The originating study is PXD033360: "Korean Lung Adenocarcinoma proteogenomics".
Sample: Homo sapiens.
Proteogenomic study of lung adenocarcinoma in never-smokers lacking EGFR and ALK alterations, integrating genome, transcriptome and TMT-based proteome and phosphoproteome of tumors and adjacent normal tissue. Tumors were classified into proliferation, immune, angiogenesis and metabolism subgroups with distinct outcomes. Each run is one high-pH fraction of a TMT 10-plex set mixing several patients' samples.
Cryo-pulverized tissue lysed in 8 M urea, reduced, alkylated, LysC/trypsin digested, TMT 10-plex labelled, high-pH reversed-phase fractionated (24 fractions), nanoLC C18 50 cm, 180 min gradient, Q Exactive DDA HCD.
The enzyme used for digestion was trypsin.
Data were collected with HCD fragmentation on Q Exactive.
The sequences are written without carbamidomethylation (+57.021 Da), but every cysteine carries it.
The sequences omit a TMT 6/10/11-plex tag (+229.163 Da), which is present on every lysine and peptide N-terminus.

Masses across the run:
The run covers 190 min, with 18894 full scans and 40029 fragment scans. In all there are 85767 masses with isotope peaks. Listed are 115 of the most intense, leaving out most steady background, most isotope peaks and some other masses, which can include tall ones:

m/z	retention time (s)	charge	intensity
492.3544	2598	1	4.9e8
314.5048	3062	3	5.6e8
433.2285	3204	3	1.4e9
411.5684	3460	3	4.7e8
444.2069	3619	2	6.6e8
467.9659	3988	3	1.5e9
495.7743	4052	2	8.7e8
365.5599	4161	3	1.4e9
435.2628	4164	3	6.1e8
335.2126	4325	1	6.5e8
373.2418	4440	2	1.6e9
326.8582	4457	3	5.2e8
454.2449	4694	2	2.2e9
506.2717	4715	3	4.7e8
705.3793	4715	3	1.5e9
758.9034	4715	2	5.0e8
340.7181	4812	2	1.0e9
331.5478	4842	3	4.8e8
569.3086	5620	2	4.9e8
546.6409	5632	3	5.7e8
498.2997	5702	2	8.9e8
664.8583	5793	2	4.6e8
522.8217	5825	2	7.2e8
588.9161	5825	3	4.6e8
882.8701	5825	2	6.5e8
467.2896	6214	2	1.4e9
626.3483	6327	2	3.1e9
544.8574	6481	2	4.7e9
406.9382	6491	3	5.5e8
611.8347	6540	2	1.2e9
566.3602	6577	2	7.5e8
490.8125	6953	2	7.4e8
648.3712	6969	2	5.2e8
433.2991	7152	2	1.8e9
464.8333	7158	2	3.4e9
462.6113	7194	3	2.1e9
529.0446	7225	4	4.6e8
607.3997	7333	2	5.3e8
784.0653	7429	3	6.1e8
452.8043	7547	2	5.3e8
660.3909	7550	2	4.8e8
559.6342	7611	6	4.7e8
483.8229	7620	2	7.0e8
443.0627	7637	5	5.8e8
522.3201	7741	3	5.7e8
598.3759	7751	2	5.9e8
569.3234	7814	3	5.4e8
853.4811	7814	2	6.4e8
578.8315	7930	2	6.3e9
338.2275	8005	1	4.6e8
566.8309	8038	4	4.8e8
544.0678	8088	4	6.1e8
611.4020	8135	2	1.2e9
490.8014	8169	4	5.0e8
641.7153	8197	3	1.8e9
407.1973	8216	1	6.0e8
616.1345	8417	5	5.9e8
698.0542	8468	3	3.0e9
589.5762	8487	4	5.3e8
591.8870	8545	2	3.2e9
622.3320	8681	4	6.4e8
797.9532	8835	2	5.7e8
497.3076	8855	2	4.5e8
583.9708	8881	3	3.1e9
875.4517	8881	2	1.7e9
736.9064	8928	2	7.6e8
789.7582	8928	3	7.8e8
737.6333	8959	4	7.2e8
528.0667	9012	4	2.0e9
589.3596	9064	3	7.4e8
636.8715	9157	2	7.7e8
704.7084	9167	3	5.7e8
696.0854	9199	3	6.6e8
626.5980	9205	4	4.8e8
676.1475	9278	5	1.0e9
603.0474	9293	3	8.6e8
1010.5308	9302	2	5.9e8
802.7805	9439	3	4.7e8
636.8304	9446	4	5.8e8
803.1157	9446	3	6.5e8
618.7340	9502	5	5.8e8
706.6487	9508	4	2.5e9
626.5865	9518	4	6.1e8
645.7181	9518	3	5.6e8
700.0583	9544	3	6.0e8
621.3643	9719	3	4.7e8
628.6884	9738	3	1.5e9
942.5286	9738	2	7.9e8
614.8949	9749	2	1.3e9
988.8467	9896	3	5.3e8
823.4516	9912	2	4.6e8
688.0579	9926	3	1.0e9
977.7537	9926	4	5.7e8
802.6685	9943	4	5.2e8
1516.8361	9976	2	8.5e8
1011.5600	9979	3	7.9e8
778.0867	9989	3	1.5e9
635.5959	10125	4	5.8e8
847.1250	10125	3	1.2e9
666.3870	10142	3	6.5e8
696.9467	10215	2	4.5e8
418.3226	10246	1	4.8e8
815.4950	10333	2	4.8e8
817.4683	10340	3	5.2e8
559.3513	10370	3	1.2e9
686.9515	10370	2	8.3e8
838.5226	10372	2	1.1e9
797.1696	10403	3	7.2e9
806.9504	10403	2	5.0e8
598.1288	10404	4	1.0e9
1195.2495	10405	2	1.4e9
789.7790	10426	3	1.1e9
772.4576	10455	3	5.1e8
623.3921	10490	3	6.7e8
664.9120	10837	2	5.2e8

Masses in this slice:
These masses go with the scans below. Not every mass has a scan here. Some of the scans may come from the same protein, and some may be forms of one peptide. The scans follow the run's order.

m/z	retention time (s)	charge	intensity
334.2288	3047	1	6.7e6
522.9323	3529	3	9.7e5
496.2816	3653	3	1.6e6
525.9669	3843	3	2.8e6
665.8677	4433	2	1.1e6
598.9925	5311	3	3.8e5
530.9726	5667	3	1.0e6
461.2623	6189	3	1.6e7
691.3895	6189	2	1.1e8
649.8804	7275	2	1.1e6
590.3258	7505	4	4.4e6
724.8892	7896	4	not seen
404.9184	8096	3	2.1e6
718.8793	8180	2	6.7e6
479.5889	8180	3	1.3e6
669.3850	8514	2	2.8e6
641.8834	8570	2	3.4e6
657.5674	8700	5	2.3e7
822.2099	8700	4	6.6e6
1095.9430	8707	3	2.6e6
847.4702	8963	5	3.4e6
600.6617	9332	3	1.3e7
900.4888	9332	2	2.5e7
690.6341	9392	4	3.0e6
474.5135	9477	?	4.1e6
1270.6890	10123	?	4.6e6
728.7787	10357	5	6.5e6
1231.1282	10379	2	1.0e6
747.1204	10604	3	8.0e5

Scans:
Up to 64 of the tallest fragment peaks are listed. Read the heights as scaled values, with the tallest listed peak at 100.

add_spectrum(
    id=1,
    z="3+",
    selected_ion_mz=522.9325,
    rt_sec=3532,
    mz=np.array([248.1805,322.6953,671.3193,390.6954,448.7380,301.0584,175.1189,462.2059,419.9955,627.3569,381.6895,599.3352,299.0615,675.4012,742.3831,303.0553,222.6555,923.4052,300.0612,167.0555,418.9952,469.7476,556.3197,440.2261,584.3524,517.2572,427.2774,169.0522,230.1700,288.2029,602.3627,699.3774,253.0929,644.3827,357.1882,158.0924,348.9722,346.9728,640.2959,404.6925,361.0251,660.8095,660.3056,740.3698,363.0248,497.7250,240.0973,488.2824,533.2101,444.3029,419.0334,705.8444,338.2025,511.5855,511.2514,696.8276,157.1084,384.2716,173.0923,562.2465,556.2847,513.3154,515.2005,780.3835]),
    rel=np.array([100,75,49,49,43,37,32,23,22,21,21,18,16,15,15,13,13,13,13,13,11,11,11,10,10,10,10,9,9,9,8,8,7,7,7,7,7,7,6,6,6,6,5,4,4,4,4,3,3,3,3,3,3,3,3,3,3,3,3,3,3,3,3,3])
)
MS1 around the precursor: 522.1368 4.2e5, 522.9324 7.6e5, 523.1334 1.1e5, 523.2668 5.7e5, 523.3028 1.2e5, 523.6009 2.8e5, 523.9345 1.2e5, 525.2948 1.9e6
Possible sequences:
  Q[Ammonia-loss]QSDHDAERLR (35%)
  QQ[Ammonia-loss]SDHDAERLR (35%)
Interpreted peaks for the leading candidate: 322.6953 y5++; 671.3193 b4+; 448.7380 y7++; 175.1189 y1+; 462.2059 b6++; 627.3569 y5-NH3+; 742.3831 y6-NH3+; 222.6555 y3++; 923.4052 b6+; 556.3197 y4-NH3+; 440.2261 y7-NH3++; 517.2572 parent-NH3+++; 427.2774 y3-NH3+; 230.1700 tag ion; 288.2029 y2+; 253.0929 int. DH; 644.3827 y5+; 357.1882 int. AER; 158.0924 y1-NH3+; 640.2959 b9++; 404.6925 b5++; 497.7250 b7++; 444.3029 y3+; 157.1084 y1-H2O+; 562.2465 b8++

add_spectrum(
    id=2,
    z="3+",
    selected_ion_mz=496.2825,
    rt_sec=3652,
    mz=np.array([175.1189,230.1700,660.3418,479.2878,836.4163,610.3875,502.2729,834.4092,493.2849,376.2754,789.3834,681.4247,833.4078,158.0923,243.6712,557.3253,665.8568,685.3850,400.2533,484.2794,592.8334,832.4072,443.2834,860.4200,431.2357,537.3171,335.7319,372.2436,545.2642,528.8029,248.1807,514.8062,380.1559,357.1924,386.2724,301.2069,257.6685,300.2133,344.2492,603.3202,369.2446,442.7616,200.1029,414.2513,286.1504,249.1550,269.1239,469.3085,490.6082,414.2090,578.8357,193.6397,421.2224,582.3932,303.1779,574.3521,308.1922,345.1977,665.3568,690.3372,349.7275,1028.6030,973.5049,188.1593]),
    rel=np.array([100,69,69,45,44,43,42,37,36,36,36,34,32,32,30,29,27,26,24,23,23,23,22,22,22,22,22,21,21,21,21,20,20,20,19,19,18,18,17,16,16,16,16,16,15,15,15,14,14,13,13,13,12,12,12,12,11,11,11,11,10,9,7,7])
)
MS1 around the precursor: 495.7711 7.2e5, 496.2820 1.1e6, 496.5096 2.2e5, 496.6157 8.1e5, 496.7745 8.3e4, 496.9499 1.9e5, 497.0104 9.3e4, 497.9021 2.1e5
Possible sequences:
  RQLAEGTAQQR (99%)
Interpreted peaks: 175.1189 y1+; 230.1700 tag ion; 660.3418 y6+; 610.3875 b3-NH3+; 502.2729 y4+; 493.2849 b7++; 789.3834 y7+; 681.4247 b4-NH3+; 158.0923 y1-NH3+; 484.2794 b7-H2O++; 592.8334 b9++; 860.4200 y8+; 431.2357 y3+; 528.8029 b8++; 386.2724 b1+; 257.6685 b2++; 603.3202 y5+; 442.7616 b6++; 200.1029 int. AQ; 414.2513 b5++; 286.1504 y2-NH3+; 249.1550 b2-NH3++; 490.6082 parent-NH3+++; 414.2090 y3-NH3+; 193.6397 b1++; 303.1779 y2+; 349.7275 b4++; 973.5049 y9+

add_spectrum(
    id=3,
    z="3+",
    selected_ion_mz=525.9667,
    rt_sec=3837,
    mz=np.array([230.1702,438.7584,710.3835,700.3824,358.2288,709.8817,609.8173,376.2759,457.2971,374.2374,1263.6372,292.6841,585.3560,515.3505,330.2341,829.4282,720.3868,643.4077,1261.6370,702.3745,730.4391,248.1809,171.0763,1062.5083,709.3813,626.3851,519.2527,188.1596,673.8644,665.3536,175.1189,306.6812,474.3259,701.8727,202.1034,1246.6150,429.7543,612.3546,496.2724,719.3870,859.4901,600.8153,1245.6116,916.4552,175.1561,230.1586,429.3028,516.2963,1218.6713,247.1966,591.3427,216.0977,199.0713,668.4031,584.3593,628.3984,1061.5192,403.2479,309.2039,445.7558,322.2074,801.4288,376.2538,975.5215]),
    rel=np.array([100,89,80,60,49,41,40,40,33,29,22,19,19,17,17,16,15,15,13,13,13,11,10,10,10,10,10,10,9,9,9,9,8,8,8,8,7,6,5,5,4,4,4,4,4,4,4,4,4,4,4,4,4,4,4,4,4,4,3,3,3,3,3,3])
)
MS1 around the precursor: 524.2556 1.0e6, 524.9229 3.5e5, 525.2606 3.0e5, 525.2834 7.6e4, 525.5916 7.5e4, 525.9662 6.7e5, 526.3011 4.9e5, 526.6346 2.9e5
Possible sequences:
  QVQDESQRK (99%)
Interpreted peaks: 230.1702 tag ion; 438.7584 y5++; 700.3824 b4+; 358.2288 b1+; 376.2759 y1+; 457.2971 b2+; 374.2374 y4++; 585.3560 b3+; 515.3505 y2-NH3+; 330.2341 a1+; 829.4282 b5+; 643.4077 y3-NH3+; 730.4391 y4-NH3+; 429.7543 y5-H2O++; 496.2724 y6++; 859.4901 y5-NH3+; 600.8153 b8++; 916.4552 b6+; 429.3028 a2+; 1218.6713 y8+; 216.0977 int. SQ; 322.2074 y3-NH3++; 801.4288 a5+

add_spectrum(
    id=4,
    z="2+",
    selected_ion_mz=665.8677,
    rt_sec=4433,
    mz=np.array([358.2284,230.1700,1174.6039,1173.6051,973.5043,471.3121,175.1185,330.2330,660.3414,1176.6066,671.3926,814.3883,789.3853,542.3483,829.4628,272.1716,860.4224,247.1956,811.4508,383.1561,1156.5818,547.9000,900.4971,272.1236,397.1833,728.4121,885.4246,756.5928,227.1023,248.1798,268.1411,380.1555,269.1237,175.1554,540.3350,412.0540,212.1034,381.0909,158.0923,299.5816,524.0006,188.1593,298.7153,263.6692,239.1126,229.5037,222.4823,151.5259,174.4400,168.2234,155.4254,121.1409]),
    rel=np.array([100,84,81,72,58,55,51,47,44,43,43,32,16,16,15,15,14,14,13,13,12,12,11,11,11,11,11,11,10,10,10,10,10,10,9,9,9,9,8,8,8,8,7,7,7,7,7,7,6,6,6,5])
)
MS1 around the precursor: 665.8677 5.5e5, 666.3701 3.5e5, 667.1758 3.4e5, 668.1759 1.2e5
Relative to scan 2, the neutral mass is about 156.10 Da lighter. Shared peaks include that scan's y1+, y6+, y7+, y8+ and y9+.
Possible sequences:
  QLAEGTAQQR (99%)
Interpreted peaks: 358.2284 b1+; 230.1700 tag ion; 973.5043 y9+; 471.3121 b2+; 175.1185 y1+; 330.2330 a1+; 660.3414 y6+; 671.3926 b4+; 789.3853 y7+; 542.3483 b3+; 829.4628 b6+; 860.4224 y8+; 811.4508 b6-H2O+; 900.4971 b7+; 728.4121 b5+; 158.0923 y1-NH3+

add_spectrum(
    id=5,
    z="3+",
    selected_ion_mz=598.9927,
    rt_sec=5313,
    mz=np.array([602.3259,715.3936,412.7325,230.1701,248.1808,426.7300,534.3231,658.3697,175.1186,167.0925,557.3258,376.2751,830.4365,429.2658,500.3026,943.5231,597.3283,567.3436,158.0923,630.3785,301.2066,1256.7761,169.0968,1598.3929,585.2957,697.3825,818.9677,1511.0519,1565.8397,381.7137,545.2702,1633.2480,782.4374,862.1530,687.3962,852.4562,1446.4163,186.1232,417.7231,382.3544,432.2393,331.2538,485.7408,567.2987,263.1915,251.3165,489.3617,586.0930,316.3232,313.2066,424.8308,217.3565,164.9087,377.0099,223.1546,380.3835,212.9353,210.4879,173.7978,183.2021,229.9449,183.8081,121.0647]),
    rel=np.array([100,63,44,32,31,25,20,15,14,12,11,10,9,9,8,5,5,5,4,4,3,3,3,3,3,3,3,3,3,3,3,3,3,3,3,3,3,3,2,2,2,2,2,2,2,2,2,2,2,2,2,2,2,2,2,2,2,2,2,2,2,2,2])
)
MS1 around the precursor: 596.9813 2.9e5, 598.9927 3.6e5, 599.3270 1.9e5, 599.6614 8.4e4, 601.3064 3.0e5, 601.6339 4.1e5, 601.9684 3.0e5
Possible sequences:
  AQAGTGHIIDPATSAR (99%)
Interpreted peaks: 602.3259 y6+; 715.3936 b6+; 230.1701 tag ion; 426.7300 b7++; 658.3697 b5+; 175.1186 y1+; 557.3258 b4+; 830.4365 y8+; 429.2658 b2+; 500.3026 b3+; 943.5231 y9+; 597.3283 b10++; 158.0923 y1-NH3+; 630.3785 a5+; 301.2066 b1+; 169.0968 int. PA; 585.2957 y6-NH3+; 697.3825 b6-H2O+; 687.3962 a6+; 852.4562 b7+; 417.7231 b7-H2O++

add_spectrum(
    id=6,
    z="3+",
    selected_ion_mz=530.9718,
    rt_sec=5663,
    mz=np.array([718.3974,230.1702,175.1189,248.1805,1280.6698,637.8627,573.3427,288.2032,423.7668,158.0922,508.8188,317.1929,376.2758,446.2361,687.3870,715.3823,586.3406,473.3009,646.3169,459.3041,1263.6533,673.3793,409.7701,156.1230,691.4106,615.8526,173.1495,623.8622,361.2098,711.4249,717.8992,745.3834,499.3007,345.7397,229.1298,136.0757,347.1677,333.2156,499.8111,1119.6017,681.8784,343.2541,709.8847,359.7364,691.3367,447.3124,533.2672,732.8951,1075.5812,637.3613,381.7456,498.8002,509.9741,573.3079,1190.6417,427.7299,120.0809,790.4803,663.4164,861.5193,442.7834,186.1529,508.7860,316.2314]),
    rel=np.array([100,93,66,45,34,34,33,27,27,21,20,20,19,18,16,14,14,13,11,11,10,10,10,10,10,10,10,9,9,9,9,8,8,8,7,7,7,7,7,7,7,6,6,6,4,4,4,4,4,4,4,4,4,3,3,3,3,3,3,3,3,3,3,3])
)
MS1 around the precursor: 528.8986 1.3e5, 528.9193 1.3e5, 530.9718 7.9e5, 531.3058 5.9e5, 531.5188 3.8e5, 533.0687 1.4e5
Possible sequences:
  MKQVAEEAAR (99%)
Interpreted peaks: 230.1702 tag ion; 175.1189 y1+; 637.8627 b7++; 573.3427 b6++; 423.7668 b3++; 158.0922 y1-NH3+; 508.8188 b5++; 317.1929 y3+; 446.2361 y4+; 473.3009 b4++; 646.3169 y6+; 673.3793 b8++; 615.8526 y9++; 361.2098 b1+; 745.3834 y7+; 229.1298 y2-NH3+; 333.2156 a1+; 499.8111 b5-H2O++; 359.7364 b2++

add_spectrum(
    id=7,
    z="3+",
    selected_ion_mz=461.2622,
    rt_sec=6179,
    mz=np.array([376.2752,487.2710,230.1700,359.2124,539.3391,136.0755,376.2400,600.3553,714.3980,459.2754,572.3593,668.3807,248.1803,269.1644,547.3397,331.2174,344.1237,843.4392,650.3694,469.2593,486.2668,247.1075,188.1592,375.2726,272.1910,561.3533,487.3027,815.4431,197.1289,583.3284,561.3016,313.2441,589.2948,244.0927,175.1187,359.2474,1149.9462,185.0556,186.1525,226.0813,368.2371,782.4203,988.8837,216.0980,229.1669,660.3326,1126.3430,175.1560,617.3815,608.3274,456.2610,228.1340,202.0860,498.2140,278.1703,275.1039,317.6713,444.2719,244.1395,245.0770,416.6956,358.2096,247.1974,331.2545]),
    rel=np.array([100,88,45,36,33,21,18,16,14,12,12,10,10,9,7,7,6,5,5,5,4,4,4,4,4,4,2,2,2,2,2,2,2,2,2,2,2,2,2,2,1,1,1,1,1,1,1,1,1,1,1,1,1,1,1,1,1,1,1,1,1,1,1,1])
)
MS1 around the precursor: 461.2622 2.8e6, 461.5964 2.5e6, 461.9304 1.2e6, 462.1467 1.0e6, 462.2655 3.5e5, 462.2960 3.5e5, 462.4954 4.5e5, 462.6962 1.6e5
Possible sequences:
  EQLNEYK (99%)
Interpreted peaks: 376.2752 y1+; 487.2710 b2+; 230.1700 tag ion; 359.2124 b1+; 539.3391 y2+; 136.0755 Y immonium; 600.3553 b3+; 714.3980 b4+; 459.2754 a2+; 572.3593 a3+; 668.3807 y3+; 331.2174 a1+; 843.4392 b5+; 650.3694 y3-H2O+; 469.2593 b2-H2O+; 815.4431 a5+; 583.3284 b3-NH3+; 244.0927 int. NE; 359.2474 y1-NH3+; 226.0813 int. NE-H2O; 782.4203 y4+; 216.0980 int. NE-CO; 228.1340 int. LN

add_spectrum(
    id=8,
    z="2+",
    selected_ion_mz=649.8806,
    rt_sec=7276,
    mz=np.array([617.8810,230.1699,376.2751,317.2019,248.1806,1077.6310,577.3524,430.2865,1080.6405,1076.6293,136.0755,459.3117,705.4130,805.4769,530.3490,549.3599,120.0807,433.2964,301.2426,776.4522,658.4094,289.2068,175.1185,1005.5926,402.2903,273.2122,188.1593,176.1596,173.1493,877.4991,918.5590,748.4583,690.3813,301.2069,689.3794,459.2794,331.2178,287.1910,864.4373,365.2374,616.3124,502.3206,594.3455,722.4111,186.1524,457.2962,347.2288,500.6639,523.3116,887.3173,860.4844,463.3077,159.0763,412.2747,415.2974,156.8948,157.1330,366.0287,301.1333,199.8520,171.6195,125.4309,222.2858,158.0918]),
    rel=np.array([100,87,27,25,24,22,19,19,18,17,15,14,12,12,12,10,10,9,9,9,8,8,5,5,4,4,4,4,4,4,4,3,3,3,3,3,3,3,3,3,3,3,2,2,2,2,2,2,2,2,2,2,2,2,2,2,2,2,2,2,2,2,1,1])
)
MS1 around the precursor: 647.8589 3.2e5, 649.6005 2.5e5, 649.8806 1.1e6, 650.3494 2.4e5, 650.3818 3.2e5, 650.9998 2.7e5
Possible sequences:
  SLFQAM[Oxidation]K (99%)
Interpreted peaks: 617.8810 parent-CH4SO++; 230.1699 tag ion; 376.2751 y1+; 317.2019 b1+; 577.3524 b3+; 430.2865 b2+; 459.3117 y2-CH4SO+; 705.4130 b4+; 805.4769 y5-CH4SO+; 530.3490 y3-CH4SO+; 549.3599 a3+; 120.0807 F immonium; 776.4522 b5+; 658.4094 y4-CH4SO+; 289.2068 a1+; 402.2903 a2+; 918.5590 y6-CH4SO+; 748.4583 a5+; 594.3455 y3+; 722.4111 y4+; 523.3116 y2+; 412.2747 b2-H2O+

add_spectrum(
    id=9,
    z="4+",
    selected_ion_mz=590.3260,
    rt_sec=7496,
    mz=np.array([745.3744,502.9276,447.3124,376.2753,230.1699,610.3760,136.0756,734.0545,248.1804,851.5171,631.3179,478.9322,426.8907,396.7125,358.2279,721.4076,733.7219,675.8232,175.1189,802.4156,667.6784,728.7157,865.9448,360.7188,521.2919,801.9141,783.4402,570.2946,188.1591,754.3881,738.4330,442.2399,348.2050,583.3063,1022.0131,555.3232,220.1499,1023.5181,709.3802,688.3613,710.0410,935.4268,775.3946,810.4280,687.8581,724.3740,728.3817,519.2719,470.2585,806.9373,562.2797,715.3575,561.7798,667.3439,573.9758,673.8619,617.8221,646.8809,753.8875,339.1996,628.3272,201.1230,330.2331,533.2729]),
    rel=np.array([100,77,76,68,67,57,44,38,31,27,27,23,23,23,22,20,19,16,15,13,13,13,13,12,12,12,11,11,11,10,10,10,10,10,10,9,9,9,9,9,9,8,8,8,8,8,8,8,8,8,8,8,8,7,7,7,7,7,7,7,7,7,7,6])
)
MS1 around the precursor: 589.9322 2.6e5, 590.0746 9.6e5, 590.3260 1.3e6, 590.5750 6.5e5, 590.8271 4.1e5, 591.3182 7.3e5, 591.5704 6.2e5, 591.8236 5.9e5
Possible sequences:
  GAYRDCLGRLDLQYAK selected as M+1 (99%)
Interpreted peaks: 745.3744 b11-NH3++; 502.9276 b11+++; 447.3124 y2+; 376.2753 y1+; 230.1699 tag ion; 610.3760 y3+; 136.0756 Y immonium; 851.5171 y5+; 631.3179 b9-NH3++; 426.8907 b9+++; 396.7125 b5++; 358.2279 b2+; 721.4076 y4-NH3+; 802.4156 b12-NH3++ isotope; 865.9448 b13-NH3++; 521.2919 b3+; 801.9141 b12-NH3++; 783.4402 y11++; 754.3881 b11++ isotope; 738.4330 y4+; 442.2399 int. GRLD; 583.3063 b13+++; 688.3613 b10-NH3++ isotope; 935.4268 b6-NH3+; 775.3946 b5-NH3+; 810.4280 b12++; 687.8581 b10-NH3++; 470.2585 int. LDLQ; 562.2797 b8++ isotope; 561.7798 b8++; 646.8809 y9++; 753.8875 b11++; 339.1996 b4++; 330.2331 a2+; 533.2729 b7++

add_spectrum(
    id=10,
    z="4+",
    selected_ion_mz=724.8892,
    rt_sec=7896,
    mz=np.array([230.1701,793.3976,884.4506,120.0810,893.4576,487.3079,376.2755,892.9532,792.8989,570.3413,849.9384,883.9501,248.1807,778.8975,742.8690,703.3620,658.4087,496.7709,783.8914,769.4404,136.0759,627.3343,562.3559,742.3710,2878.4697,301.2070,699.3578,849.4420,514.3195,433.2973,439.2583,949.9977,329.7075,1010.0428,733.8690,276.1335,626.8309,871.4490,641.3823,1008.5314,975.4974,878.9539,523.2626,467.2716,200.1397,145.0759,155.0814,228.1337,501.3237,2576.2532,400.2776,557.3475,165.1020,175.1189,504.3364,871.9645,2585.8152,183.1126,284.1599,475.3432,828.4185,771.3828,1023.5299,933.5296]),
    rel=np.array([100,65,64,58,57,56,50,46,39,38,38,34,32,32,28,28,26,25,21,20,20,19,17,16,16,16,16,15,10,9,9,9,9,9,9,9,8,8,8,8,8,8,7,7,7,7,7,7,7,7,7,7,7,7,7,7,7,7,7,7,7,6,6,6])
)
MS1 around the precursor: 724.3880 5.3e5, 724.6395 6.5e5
Possible sequences:
  AVTGYRDPYSGSTISLFQAM[Oxidation]QK selected as M+2 (90%)
Interpreted peaks: 230.1701 tag ion; 793.3976 b13++ isotope; 884.4506 b15-NH3++; 120.0810 F immonium; 893.4576 b15++ isotope; 487.3079 y2-NH3+; 376.2755 y1+; 892.9532 b15++; 792.8989 b13++; 849.9384 b14++ isotope; 883.9501 b15-H2O++; 742.8690 b12++ isotope; 658.4087 y4-CH4SO+; 496.7709 b7++; 783.8914 b13-H2O++; 136.0759 Y immonium; 627.3343 b9++ isotope; 742.3710 b12++; 301.2070 b1+; 849.4420 b14++; 439.2583 b6++; 276.1335 int. FQ; 626.8309 b9++; 501.3237 b3+; 400.2776 b2+; 504.3364 y2+; 933.5296 y6-CH4SO+

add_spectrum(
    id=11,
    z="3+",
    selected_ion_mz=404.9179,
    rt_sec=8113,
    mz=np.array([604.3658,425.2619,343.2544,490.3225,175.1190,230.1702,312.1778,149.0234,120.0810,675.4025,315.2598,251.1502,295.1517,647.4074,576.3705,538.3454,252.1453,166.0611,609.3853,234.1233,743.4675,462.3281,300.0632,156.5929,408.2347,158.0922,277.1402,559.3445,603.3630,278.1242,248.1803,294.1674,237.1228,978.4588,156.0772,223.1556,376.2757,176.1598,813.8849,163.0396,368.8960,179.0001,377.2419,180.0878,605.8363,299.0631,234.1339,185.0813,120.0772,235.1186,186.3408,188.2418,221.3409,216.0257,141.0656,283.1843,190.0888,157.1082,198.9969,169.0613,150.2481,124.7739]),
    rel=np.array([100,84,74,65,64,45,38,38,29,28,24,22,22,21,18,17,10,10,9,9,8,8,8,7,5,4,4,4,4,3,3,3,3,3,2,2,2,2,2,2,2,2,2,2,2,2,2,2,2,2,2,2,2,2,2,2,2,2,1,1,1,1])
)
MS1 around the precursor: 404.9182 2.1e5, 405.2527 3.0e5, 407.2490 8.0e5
Possible sequences:
  LFNAIIHR (99%)
Interpreted peaks: 604.3658 b3+; 425.2619 y3+; 343.2544 b1+; 490.3225 b2+; 175.1190 y1+; 230.1702 tag ion; 312.1778 y2+; 120.0810 F immonium; 675.4025 b4+; 315.2598 a1+; 251.1502 int. IH; 295.1517 y2-NH3+; 647.4074 a4+; 576.3705 a3+; 538.3454 y4+; 609.3853 y5+; 462.3281 a2+; 156.5929 y2++; 408.2347 y3-NH3+; 158.0922 y1-NH3+; 294.1674 y2-H2O+; 223.1556 int. IH-CO; 157.1082 y1-H2O+

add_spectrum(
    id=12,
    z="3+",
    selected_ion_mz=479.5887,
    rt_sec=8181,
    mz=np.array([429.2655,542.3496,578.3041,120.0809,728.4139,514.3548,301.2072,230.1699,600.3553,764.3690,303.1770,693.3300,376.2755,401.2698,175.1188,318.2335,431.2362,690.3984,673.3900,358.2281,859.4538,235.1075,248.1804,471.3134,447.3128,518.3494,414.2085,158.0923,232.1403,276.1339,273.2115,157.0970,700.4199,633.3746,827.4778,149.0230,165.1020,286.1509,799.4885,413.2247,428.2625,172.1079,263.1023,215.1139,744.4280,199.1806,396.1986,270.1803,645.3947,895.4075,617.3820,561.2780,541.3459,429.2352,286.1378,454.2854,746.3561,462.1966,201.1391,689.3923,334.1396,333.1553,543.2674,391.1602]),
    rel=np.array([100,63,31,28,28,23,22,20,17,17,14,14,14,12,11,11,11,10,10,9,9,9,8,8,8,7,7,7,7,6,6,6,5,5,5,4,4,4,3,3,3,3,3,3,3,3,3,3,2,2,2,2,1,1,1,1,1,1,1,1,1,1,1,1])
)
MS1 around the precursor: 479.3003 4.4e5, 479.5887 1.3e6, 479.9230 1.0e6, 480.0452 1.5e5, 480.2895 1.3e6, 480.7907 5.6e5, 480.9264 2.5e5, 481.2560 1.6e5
Possible sequences:
  AQLMADFQAGR (99%)
Interpreted peaks: 429.2655 b2+; 542.3496 b3+; 578.3041 y5+; 120.0809 F immonium; 514.3548 a3+; 301.2072 b1+; 230.1699 tag ion; 764.3690 y7+; 303.1770 y3+; 693.3300 y6+; 401.2698 a2+; 175.1188 y1+; 431.2362 y4+; 673.3900 b4+; 859.4538 b6+; 235.1075 int. DF-CO; 414.2085 y4-NH3+; 158.0923 y1-NH3+; 232.1403 y2+; 276.1339 int. FQ; 273.2115 a1+; 286.1509 y3-NH3+; 413.2247 y4-H2O+; 263.1023 int. DF; 215.1139 y2-NH3+; 744.4280 b5+; 645.3947 a4+; 895.4075 y8+; 561.2780 y5-NH3+; 746.3561 y7-H2O+; 462.1966 int. ADFQ; 334.1396 int. ADF; 391.1602 int. DFQ

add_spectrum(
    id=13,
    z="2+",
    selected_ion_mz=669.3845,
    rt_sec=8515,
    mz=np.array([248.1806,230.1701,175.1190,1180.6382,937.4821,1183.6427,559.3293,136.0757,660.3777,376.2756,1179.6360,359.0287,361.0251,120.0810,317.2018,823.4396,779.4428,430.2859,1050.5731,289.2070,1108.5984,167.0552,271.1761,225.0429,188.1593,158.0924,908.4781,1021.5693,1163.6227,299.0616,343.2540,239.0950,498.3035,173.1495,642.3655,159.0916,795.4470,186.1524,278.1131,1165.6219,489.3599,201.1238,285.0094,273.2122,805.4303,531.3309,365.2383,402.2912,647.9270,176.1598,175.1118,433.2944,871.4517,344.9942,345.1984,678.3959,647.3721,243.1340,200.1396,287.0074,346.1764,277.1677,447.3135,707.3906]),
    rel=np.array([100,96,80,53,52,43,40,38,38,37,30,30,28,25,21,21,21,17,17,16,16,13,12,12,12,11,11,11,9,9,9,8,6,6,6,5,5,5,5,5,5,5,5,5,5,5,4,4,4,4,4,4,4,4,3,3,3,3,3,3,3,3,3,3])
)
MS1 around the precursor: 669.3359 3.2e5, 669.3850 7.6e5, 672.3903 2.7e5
Possible sequences:
  SLETYNLLR (99%)
Interpreted peaks: 230.1701 tag ion; 175.1190 y1+; 937.4821 b6+; 559.3293 b3+; 136.0757 Y immonium; 660.3777 b4+; 317.2018 b1+; 823.4396 b5+; 779.4428 y6+; 430.2859 b2+; 1050.5731 b7+; 289.2070 a1+; 271.1761 y2-NH3+; 158.0924 y1-NH3+; 908.4781 y7+; 1021.5693 y8+; 498.3035 y4-NH3+; 642.3655 b4-H2O+; 795.4470 a5+; 278.1131 int. YN; 805.4303 b5-H2O+; 531.3309 a3+; 402.2912 a2+; 678.3959 y5+; 243.1340 int. LE

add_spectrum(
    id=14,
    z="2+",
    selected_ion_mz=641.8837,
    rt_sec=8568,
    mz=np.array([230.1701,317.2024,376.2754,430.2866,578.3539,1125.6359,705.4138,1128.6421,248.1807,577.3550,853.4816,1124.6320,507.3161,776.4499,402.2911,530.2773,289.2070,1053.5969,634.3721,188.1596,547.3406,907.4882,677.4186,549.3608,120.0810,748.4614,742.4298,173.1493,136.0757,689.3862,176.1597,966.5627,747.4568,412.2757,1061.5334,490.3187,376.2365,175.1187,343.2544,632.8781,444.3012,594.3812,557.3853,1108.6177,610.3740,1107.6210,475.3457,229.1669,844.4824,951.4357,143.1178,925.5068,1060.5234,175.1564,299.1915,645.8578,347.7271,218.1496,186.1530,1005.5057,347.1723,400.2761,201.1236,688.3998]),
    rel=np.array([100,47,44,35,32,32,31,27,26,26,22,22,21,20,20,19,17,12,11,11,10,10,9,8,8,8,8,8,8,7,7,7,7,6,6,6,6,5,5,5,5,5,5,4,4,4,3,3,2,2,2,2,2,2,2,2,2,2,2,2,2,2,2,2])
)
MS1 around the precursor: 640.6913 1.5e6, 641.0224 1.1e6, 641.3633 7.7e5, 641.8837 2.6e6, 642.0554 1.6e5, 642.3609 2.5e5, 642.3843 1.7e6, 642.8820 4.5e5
Against scan 8, this peptide measures about 15.99 Da lighter. Recurring here: that scan's b1+, b2+, b3+, b4+, b5+ and y1+. Shifted by that mass: that scan's y2+ to 507.3161, y3+ to 578.3539.
Possible sequences:
  SLFQAMK (99%)
Interpreted peaks: 230.1701 tag ion; 317.2024 b1+; 376.2754 y1+; 430.2866 b2+; 578.3539 y3+; 705.4138 b4+; 577.3550 b3+; 853.4816 y5+; 507.3161 y2+; 776.4499 b5+; 402.2911 a2+; 289.2070 a1+; 907.4882 b6+; 677.4186 a4+; 549.3608 a3+; 120.0810 F immonium; 689.3862 y4-NH3+; 966.5627 y6+; 412.2757 b2-H2O+; 632.8781 parent-H2O++; 347.1723 int. FQA; 688.3998 y4-H2O+

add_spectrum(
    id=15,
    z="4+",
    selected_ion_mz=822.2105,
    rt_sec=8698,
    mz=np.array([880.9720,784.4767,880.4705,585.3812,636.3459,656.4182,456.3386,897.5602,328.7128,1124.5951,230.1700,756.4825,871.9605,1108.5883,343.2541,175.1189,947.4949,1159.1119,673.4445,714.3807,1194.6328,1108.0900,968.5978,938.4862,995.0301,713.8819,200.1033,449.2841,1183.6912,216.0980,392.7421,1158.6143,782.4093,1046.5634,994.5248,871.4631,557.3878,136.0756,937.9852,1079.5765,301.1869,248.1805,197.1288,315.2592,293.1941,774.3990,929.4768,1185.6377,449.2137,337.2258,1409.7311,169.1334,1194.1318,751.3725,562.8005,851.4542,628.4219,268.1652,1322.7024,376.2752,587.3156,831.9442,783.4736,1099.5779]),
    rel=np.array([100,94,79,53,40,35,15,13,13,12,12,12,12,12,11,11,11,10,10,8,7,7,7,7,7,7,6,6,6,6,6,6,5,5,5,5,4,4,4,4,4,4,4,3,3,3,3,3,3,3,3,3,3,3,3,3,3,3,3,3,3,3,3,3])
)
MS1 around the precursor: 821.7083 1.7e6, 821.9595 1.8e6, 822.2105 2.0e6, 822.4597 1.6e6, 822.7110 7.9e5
Possible sequences:
  LLEAQIATGGIIDPVHSHRVPVDVAYQR selected as M+2 (99%)
Interpreted peaks: 880.9720 y15++ isotope; 784.4767 b5+; 880.4705 y15++; 585.3812 b3+; 636.3459 y5+; 656.4182 b4+; 456.3386 b2+; 897.5602 b6+; 230.1700 tag ion; 756.4825 a5+; 871.9605 y15-NH3++; 1108.5883 y20++ isotope; 343.2541 b1+; 175.1189 y1+; 947.4949 y8+; 1159.1119 y21++ isotope; 714.3807 int. PVHSHR; 1194.6328 y22++ isotope; 1108.0900 y20++; 968.5978 b7+; 938.4862 y16++ isotope; 995.0301 y17++ isotope; 713.8819 y12++; 200.1033 int. AQ; 1183.6912 b10+; 216.0980 int. TGG; 1158.6143 y21++; 782.4093 y13++; 1046.5634 y9+; 994.5248 y17++; 871.4631 y15-H2O++; 557.3878 a3+; 136.0756 Y immonium; 937.9852 y16++; 1079.5765 y19++; 197.1288 int. PV; 315.2592 a1+; 929.4768 y8-H2O+; 1185.6377 y10-NH3+; 449.2137 y3-NH3+; 1409.7311 y12-NH3+; 169.1334 int. PV-CO; 1194.1318 y22++; 751.3725 y6+; 628.4219 a4+; 1322.7024 y11-NH3+; 587.3156 y15+++; 831.9442 y14++; 1099.5779 y20-NH3++

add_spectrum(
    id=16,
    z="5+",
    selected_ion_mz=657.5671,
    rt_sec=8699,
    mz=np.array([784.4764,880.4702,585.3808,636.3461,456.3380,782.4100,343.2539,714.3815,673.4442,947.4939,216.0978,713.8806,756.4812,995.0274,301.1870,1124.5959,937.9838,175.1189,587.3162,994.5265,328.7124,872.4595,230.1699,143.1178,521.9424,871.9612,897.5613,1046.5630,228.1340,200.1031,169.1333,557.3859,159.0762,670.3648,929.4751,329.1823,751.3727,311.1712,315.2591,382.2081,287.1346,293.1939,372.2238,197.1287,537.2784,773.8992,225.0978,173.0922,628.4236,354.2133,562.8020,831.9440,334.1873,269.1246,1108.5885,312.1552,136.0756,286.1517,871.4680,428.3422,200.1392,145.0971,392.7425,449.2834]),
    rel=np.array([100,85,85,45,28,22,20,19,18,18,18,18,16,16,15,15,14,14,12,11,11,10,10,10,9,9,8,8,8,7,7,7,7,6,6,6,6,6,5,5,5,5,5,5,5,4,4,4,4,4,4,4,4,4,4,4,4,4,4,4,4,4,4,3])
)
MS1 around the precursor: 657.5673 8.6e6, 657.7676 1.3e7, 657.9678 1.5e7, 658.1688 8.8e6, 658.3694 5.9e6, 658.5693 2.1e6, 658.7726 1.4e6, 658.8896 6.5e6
Possible sequences:
  LLEAQIATGGIIDPVHSHRVPVDVAYQR (99%)
Interpreted peaks: 784.4764 b5+; 880.4702 y15++; 585.3808 b3+; 636.3461 y5+; 456.3380 b2+; 782.4100 y13++; 343.2539 b1+; 714.3815 int. PVHSHR; 947.4939 y8+; 216.0978 int. TGG; 713.8806 y12++; 756.4812 a5+; 995.0274 y17++ isotope; 937.9838 y16++; 175.1189 y1+; 587.3162 y15+++; 994.5265 y17++; 872.4595 y15-NH3++ isotope; 230.1699 tag ion; 521.9424 y13+++; 871.9612 y15-NH3++; 897.5613 b6+; 1046.5630 y9+; 228.1340 int. GGI; 200.1031 int. AQ; 169.1333 int. PV-CO; 557.3859 a3+; 159.0762 int. TG; 670.3648 y11++; 929.4751 y8-H2O+; 329.1823 int. TGGI; 751.3727 y6+; 315.2591 a1+; 287.1346 int. ATGG; 197.1287 int. PV; 537.2784 y4+; 773.8992 y13-NH3++; 225.0978 int. HS; 173.0922 int. AT; 831.9440 y14++; 334.1873 int. PVH; 312.1552 int. DPV; 136.0756 Y immonium; 286.1517 y2-NH3+; 871.4680 y15-H2O++; 428.3422 a2+; 145.0971 int. AT-CO

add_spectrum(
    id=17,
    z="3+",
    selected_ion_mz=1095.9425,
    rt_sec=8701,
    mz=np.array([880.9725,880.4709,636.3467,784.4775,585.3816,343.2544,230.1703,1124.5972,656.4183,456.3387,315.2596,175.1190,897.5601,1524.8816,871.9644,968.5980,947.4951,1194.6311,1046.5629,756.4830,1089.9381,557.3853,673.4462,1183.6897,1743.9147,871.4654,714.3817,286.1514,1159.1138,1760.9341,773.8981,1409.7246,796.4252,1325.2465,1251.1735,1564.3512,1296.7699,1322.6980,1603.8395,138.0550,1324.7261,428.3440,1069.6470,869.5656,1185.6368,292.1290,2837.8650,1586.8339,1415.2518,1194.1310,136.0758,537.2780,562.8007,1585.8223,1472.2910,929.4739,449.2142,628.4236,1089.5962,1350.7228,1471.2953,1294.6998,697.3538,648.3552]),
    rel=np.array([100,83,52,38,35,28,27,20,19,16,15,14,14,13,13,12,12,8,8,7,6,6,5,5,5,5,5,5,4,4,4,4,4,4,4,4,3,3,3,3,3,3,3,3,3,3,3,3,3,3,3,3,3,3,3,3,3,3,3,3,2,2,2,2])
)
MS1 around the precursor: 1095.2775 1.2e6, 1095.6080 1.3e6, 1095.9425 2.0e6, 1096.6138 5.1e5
Possible sequences:
  LLEAQIATGGIIDPVHSHRVPVDVAYQR selected as M+2 (99%)
Interpreted peaks: 880.9725 y15++ isotope; 880.4709 y15++; 636.3467 y5+; 784.4775 b5+; 585.3816 b3+; 343.2544 b1+; 230.1703 tag ion; 656.4183 b4+; 456.3387 b2+; 315.2596 a1+; 175.1190 y1+; 897.5601 b6+; 1524.8816 b13+; 871.9644 y15-NH3++; 968.5980 b7+; 947.4951 y8+; 1194.6311 y22++ isotope; 1046.5629 y9+; 756.4830 a5+; 1089.9381 parent-NH3+++ isotope; 557.3853 a3+; 1183.6897 b10+; 871.4654 y15-H2O++; 714.3817 int. PVHSHR; 286.1514 y2-NH3+; 773.8981 y13-NH3++; 1409.7246 y12-NH3+; 1296.7699 b11+; 1322.6980 y11-NH3+; 428.3440 a2+; 1069.6470 b8+; 869.5656 a6+; 1185.6368 y10-NH3+; 292.1290 int. YQ; 1194.1310 y22++; 136.0758 Y immonium; 537.2780 y4+; 449.2142 y3-NH3+; 628.4236 a4+; 1089.5962 parent-NH3+++; 1471.2953 y27++

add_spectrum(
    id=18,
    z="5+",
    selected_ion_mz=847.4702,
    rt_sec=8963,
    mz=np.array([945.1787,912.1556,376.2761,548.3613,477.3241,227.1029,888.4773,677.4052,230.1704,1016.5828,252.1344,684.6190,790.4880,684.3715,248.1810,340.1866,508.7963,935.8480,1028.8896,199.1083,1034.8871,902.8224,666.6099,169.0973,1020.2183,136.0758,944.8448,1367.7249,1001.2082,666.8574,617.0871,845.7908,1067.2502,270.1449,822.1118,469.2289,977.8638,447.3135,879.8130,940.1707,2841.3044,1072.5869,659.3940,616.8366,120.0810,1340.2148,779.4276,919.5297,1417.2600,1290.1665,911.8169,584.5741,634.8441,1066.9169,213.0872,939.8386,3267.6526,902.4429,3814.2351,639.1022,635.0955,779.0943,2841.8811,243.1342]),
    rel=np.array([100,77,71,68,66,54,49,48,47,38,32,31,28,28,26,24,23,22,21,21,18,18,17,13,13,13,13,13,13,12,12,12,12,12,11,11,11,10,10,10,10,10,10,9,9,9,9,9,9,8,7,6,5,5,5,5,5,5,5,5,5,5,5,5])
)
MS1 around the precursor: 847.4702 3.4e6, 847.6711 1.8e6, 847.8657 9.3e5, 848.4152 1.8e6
Possible sequences:
  GTQGAEEVLRAHEEQLKEAQAVPATLPELEATK selected as M+2 (99%)
Interpreted peaks: 945.1787 b22+++; 912.1556 b21+++; 376.2761 y1+; 548.3613 y3+; 477.3241 y2+; 227.1029 int. PE; 888.4773 b20+++; 677.4052 y4+; 230.1704 tag ion; 1016.5828 y7+; 252.1344 int. PAT-H2O; 790.4880 y5+; 340.1866 int. LPE; 508.7963 y7++; 199.1083 int. PE-CO; 1034.8871 b25+++; 169.0973 int. PA; 1367.7249 b21++; 1001.2082 b24+++; 845.7908 b19+++; 270.1449 int. PAT; 822.1118 b18+++; 469.2289 int. PELE; 1072.5869 b26+++; 659.3940 y4-H2O+; 779.4276 b17+++ isotope; 919.5297 y6+; 1417.2600 b22++; 902.4429 b7+; 779.0943 b17+++; 243.1342 int. EL

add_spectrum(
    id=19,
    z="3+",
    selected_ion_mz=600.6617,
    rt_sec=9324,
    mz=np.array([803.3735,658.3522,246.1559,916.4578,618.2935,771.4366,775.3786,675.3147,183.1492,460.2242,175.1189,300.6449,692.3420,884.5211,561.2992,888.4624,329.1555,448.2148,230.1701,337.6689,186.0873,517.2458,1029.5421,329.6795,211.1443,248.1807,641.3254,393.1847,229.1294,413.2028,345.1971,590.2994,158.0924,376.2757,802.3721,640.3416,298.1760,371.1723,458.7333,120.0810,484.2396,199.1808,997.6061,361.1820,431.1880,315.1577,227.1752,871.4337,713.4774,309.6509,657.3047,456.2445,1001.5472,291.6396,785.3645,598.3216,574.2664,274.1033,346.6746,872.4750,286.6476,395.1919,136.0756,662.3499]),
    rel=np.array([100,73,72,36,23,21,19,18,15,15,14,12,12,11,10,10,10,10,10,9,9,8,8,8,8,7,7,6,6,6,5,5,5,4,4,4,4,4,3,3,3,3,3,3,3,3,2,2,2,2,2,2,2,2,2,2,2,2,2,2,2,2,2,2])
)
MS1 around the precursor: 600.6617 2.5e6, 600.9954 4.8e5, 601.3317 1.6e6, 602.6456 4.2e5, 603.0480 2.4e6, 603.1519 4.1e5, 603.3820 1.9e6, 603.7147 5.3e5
Possible sequences:
  DDGTGQLLLPLSDAR (99%)
Interpreted peaks: 803.3735 b6+; 658.3522 y6+; 246.1559 y2+; 916.4578 b7+; 618.2935 b4+; 771.4366 y7+; 775.3786 a6+; 675.3147 b5+; 183.1492 int. LP-CO; 460.2242 b2+; 175.1189 y1+; 884.5211 y8+; 561.2992 y5+; 888.4624 a7+; 448.2148 y4+; 230.1701 tag ion; 186.0873 int. GQ; 517.2458 b3+; 1029.5421 b8+; 329.6795 y6++; 211.1443 int. LP; 641.3254 y6-NH3+; 229.1294 y2-NH3+; 413.2028 int. PLSD; 345.1971 b1+; 590.2994 a4+; 158.0924 y1-NH3+; 640.3416 y6-H2O+; 298.1760 int. PLS; 484.2396 int. PLSDA; 199.1808 int. LL-CO; 997.6061 y9+; 361.1820 y3+; 431.1880 y4-NH3+; 227.1752 int. LL; 657.3047 b5-H2O+; 1001.5472 a8+; 785.3645 b6-H2O+; 274.1033 int. DGT

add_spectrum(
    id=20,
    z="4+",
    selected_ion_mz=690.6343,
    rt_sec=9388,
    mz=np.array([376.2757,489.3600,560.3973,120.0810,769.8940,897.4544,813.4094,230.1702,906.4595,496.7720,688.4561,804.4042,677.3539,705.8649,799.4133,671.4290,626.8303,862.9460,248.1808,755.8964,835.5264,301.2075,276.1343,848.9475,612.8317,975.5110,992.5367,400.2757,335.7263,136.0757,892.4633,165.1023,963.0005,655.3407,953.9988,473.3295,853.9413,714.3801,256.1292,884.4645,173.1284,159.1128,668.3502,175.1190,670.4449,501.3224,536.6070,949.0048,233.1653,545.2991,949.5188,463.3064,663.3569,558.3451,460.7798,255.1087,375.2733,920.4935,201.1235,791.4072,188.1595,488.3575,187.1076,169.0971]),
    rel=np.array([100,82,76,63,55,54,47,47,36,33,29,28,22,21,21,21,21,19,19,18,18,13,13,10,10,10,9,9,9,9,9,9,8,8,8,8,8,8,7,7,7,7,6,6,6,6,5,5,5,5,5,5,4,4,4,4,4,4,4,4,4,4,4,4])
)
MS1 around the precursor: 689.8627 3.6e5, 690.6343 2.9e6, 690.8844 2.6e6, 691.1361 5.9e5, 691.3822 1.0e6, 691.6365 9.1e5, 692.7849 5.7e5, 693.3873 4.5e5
Possible sequences:
  AVTGYRDPYTGQSVSLFQALK (99%)
Interpreted peaks: 376.2757 y1+; 489.3600 y2+; 560.3973 y3+; 120.0810 F immonium; 769.8940 b12++; 897.4544 b15-H2O++; 813.4094 b13++; 230.1702 tag ion; 906.4595 b15++; 496.7720 b7++; 688.4561 y4+; 804.4042 b13-H2O++; 677.3539 b10++; 705.8649 b11++; 671.4290 y4-NH3+; 626.8303 b9++; 862.9460 b14++; 835.5264 y5+; 301.2075 b1+; 276.1343 int. FQ; 975.5110 b7-NH3+; 992.5367 b7+; 400.2757 b2+; 136.0757 Y immonium; 963.0005 b16++; 953.9988 b16-H2O++; 473.3295 a3+; 853.9413 b14-H2O++; 173.1284 int. VT-CO; 159.1128 int. SV-CO; 668.3502 b10-H2O++; 670.4449 y4-H2O+; 501.3224 b3+; 545.2991 b8++; 558.3451 b4+; 201.1235 int. VT; 187.1076 int. SV; 169.0971 int. SV-H2O

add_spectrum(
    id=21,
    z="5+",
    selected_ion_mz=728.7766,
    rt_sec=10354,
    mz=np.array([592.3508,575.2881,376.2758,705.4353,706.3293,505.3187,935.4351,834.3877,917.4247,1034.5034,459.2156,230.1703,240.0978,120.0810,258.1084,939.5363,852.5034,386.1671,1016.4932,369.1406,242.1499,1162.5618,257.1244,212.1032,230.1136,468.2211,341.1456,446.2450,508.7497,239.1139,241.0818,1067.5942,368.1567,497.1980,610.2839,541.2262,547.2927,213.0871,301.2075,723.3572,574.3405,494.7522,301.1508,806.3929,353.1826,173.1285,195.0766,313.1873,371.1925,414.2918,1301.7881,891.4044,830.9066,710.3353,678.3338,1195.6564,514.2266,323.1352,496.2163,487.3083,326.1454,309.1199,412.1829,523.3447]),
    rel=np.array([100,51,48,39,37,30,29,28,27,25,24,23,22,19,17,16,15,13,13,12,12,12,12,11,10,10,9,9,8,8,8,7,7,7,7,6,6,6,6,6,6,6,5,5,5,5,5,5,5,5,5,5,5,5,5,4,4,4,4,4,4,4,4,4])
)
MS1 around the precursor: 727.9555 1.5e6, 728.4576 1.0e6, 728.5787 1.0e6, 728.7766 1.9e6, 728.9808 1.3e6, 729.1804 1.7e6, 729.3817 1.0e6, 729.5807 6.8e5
Possible sequences:
  SEEMQTVQQEQLLQETQALQQSFLSEK selected as M+1 (80%)
  SEEMQTVQQEQLLQETQ[Deamidated]ALQQSFLSEK (15%)
Interpreted peaks for the leading candidate: 592.3508 y3+; 575.2881 b3+; 376.2758 y1+; 705.4353 y4+; 706.3293 b4+; 505.3187 y2+; 935.4351 b6+; 834.3877 b5+; 917.4247 b6-H2O+; 1034.5034 b7+; 230.1703 tag ion; 240.0978 int. QE-H2O; 120.0810 F immonium; 258.1084 int. QE; 939.5363 y6+; 852.5034 y5+; 386.1671 int. QQE; 1016.4932 b7-H2O+; 242.1499 int. QL; 1162.5618 b8+; 257.1244 int. QQ; 212.1032 int. QT-H2O; 230.1136 int. QT; 446.2450 b2+; 1067.5942 y7+; 368.1567 int. QQE-H2O; 547.2927 a3+; 574.3405 y3-H2O+; 301.1508 int. TQA; 806.3929 a5+; 353.1826 int. EQL-H2O; 313.1873 int. QAL; 371.1925 int. EQL; 678.3338 a4+; 1195.6564 y8+; 514.2266 int. QQEQ; 487.3083 y2-H2O+

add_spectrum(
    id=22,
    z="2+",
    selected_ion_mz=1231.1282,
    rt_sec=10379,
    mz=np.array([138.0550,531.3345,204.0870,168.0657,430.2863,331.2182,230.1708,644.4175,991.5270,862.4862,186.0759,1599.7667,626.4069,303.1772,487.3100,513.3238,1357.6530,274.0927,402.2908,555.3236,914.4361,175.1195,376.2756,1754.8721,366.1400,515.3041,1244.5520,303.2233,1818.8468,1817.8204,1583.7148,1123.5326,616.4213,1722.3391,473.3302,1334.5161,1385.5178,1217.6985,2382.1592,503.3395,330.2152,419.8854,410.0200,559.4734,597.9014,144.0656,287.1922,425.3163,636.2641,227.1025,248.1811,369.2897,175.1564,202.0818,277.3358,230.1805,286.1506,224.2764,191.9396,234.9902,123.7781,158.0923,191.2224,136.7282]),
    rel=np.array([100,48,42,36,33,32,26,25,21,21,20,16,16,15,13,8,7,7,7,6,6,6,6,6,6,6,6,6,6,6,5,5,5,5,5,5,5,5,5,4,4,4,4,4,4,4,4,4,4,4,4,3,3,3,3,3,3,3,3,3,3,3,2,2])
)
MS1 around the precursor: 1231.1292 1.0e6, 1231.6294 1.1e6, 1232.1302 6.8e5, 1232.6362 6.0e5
Possible sequences:
  TVTIW[Dioxidation]EIINSEYFTAEQR (90%)
Interpreted peaks: 531.3345 b3+; 430.2863 b2+; 331.2182 b1+; 230.1708 tag ion; 644.4175 b4+; 991.5270 b6+; 862.4862 b5+; 1599.7667 y13+; 626.4069 b4-H2O+; 303.1772 y2+; 513.3238 b3-H2O+; 402.2908 a2+; 914.4361 y7+; 175.1195 y1+; 1244.5520 y10+; 303.2233 a1+; 1817.8204 y14+; 616.4213 a4+; 1217.6985 b8+; 503.3395 a3+; 202.0818 int. NS; 286.1506 y2-NH3+; 158.0923 y1-NH3+

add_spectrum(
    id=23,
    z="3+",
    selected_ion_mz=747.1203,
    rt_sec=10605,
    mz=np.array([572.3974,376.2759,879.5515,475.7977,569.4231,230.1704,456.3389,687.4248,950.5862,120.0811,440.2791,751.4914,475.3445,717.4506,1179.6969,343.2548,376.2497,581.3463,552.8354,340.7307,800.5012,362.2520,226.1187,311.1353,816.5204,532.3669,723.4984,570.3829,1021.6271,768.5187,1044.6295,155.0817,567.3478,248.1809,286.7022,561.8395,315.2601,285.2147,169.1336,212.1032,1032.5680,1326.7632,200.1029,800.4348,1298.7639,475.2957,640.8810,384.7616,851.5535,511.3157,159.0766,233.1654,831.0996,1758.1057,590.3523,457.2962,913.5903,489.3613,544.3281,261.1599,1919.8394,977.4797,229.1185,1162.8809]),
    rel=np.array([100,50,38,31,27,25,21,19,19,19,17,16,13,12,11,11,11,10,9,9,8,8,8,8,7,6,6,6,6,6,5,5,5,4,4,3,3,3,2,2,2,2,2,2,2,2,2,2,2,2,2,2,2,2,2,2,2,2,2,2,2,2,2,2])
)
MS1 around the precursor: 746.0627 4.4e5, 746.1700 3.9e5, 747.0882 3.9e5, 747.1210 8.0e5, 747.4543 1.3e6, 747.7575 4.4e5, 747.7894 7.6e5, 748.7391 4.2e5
Possible sequences:
  LLLE[Dehydrated]AQAATGFLLDPVK (90%)
Interpreted peaks: 572.3974 y3+; 376.2759 y1+; 879.5515 b6+; 569.4231 b3+; 230.1704 tag ion; 456.3389 b2+; 687.4248 y4+; 950.5862 b7+; 120.0811 F immonium; 751.4914 b5+; 475.3445 y2+; 1179.6969 b10+; 343.2548 b1+; 800.5012 y5+; 311.1353 int. E[Dehydrated]AQ; 723.4984 a5+; 1021.6271 b8+; 286.7022 y3++; 315.2601 a1+; 1326.7632 b11+; 200.1029 int. AQ; 1298.7639 a11+; 851.5535 a6+; 159.0766 int. TG; 233.1654 int. FL-CO; 457.2962 y6++; 913.5903 y6+; 261.1599 int. FL; 229.1185 int. LD

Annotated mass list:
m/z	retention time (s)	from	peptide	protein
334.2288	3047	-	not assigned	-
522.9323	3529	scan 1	Q[Ammonia-loss]QSDHDAERLR (only a guess)	PLEC, if the peptide is right
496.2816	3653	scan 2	RQLAEGTAQQR	PLEC
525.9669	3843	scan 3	QVQDESQRK	PLEC
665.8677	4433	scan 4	QLAEGTAQQR	PLEC
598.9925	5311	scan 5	AQAGTGHIIDPATSAR	PLEC
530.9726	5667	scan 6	MKQVAEEAAR	PLEC
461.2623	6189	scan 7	EQLNEYK	PLEC
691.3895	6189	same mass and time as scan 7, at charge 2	EQLNEYK	PLEC
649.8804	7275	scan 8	SLFQAM[Oxidation]K	PLEC
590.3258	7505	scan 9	GAYRDCLGRLDLQYAK selected as M+1	PLEC
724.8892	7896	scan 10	AVTGYRDPYSGSTISLFQAM[Oxidation]QK selected as M+2	PLEC
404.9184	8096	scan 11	LFNAIIHR	PLEC
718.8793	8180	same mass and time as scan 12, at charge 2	AQLMADFQAGR	PLEC
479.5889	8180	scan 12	AQLMADFQAGR	PLEC
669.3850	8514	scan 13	SLETYNLLR	PLEC
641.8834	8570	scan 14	SLFQAMK	PLEC
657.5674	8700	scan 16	LLEAQIATGGIIDPVHSHRVPVDVAYQR	PLEC
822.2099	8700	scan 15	LLEAQIATGGIIDPVHSHRVPVDVAYQR selected as M+2	PLEC
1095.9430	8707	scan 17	LLEAQIATGGIIDPVHSHRVPVDVAYQR selected as M+2	PLEC
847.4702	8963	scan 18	GTQGAEEVLRAHEEQLKEAQAVPATLPELEATK selected as M+2	PLEC
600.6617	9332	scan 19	DDGTGQLLLPLSDAR	PLEC
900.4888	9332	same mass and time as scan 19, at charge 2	DDGTGQLLLPLSDAR	PLEC
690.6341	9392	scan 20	AVTGYRDPYTGQSVSLFQALK	PLEC
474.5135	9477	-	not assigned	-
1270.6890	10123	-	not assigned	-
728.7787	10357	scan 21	SEEMQTVQQEQLLQETQALQQSFLSEK selected as M+1 (uncertain)	PLEC
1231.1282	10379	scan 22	TVTIW[Dioxidation]EIINSEYFTAEQR	PLEC
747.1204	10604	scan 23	LLLE[Dehydrated]AQAATGFLLDPVK	PLEC

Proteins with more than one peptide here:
- Scans 2, 3, 4, 5, 6, 7, 8, 9, 10, 11, 12, 13, 14, 15, 16, 17, 18, 19, 20, 21, 22 and 23: 19 peptides of Plectin (PLEC, Q15149). These scans cover residues 329-336, 725-740, 909-915, 1234-1266, 1639-1647, 1835-1845, 2410-2419, 2610-2636, 3058-3075, 3197-3212, 3238-3258, 3569-3590, 3601-3628, 3739-3749, 3796-3804, 3859-3875, 3918-3924 and 4004-4018 of its 4684 residues. Scan 1 may belong here too.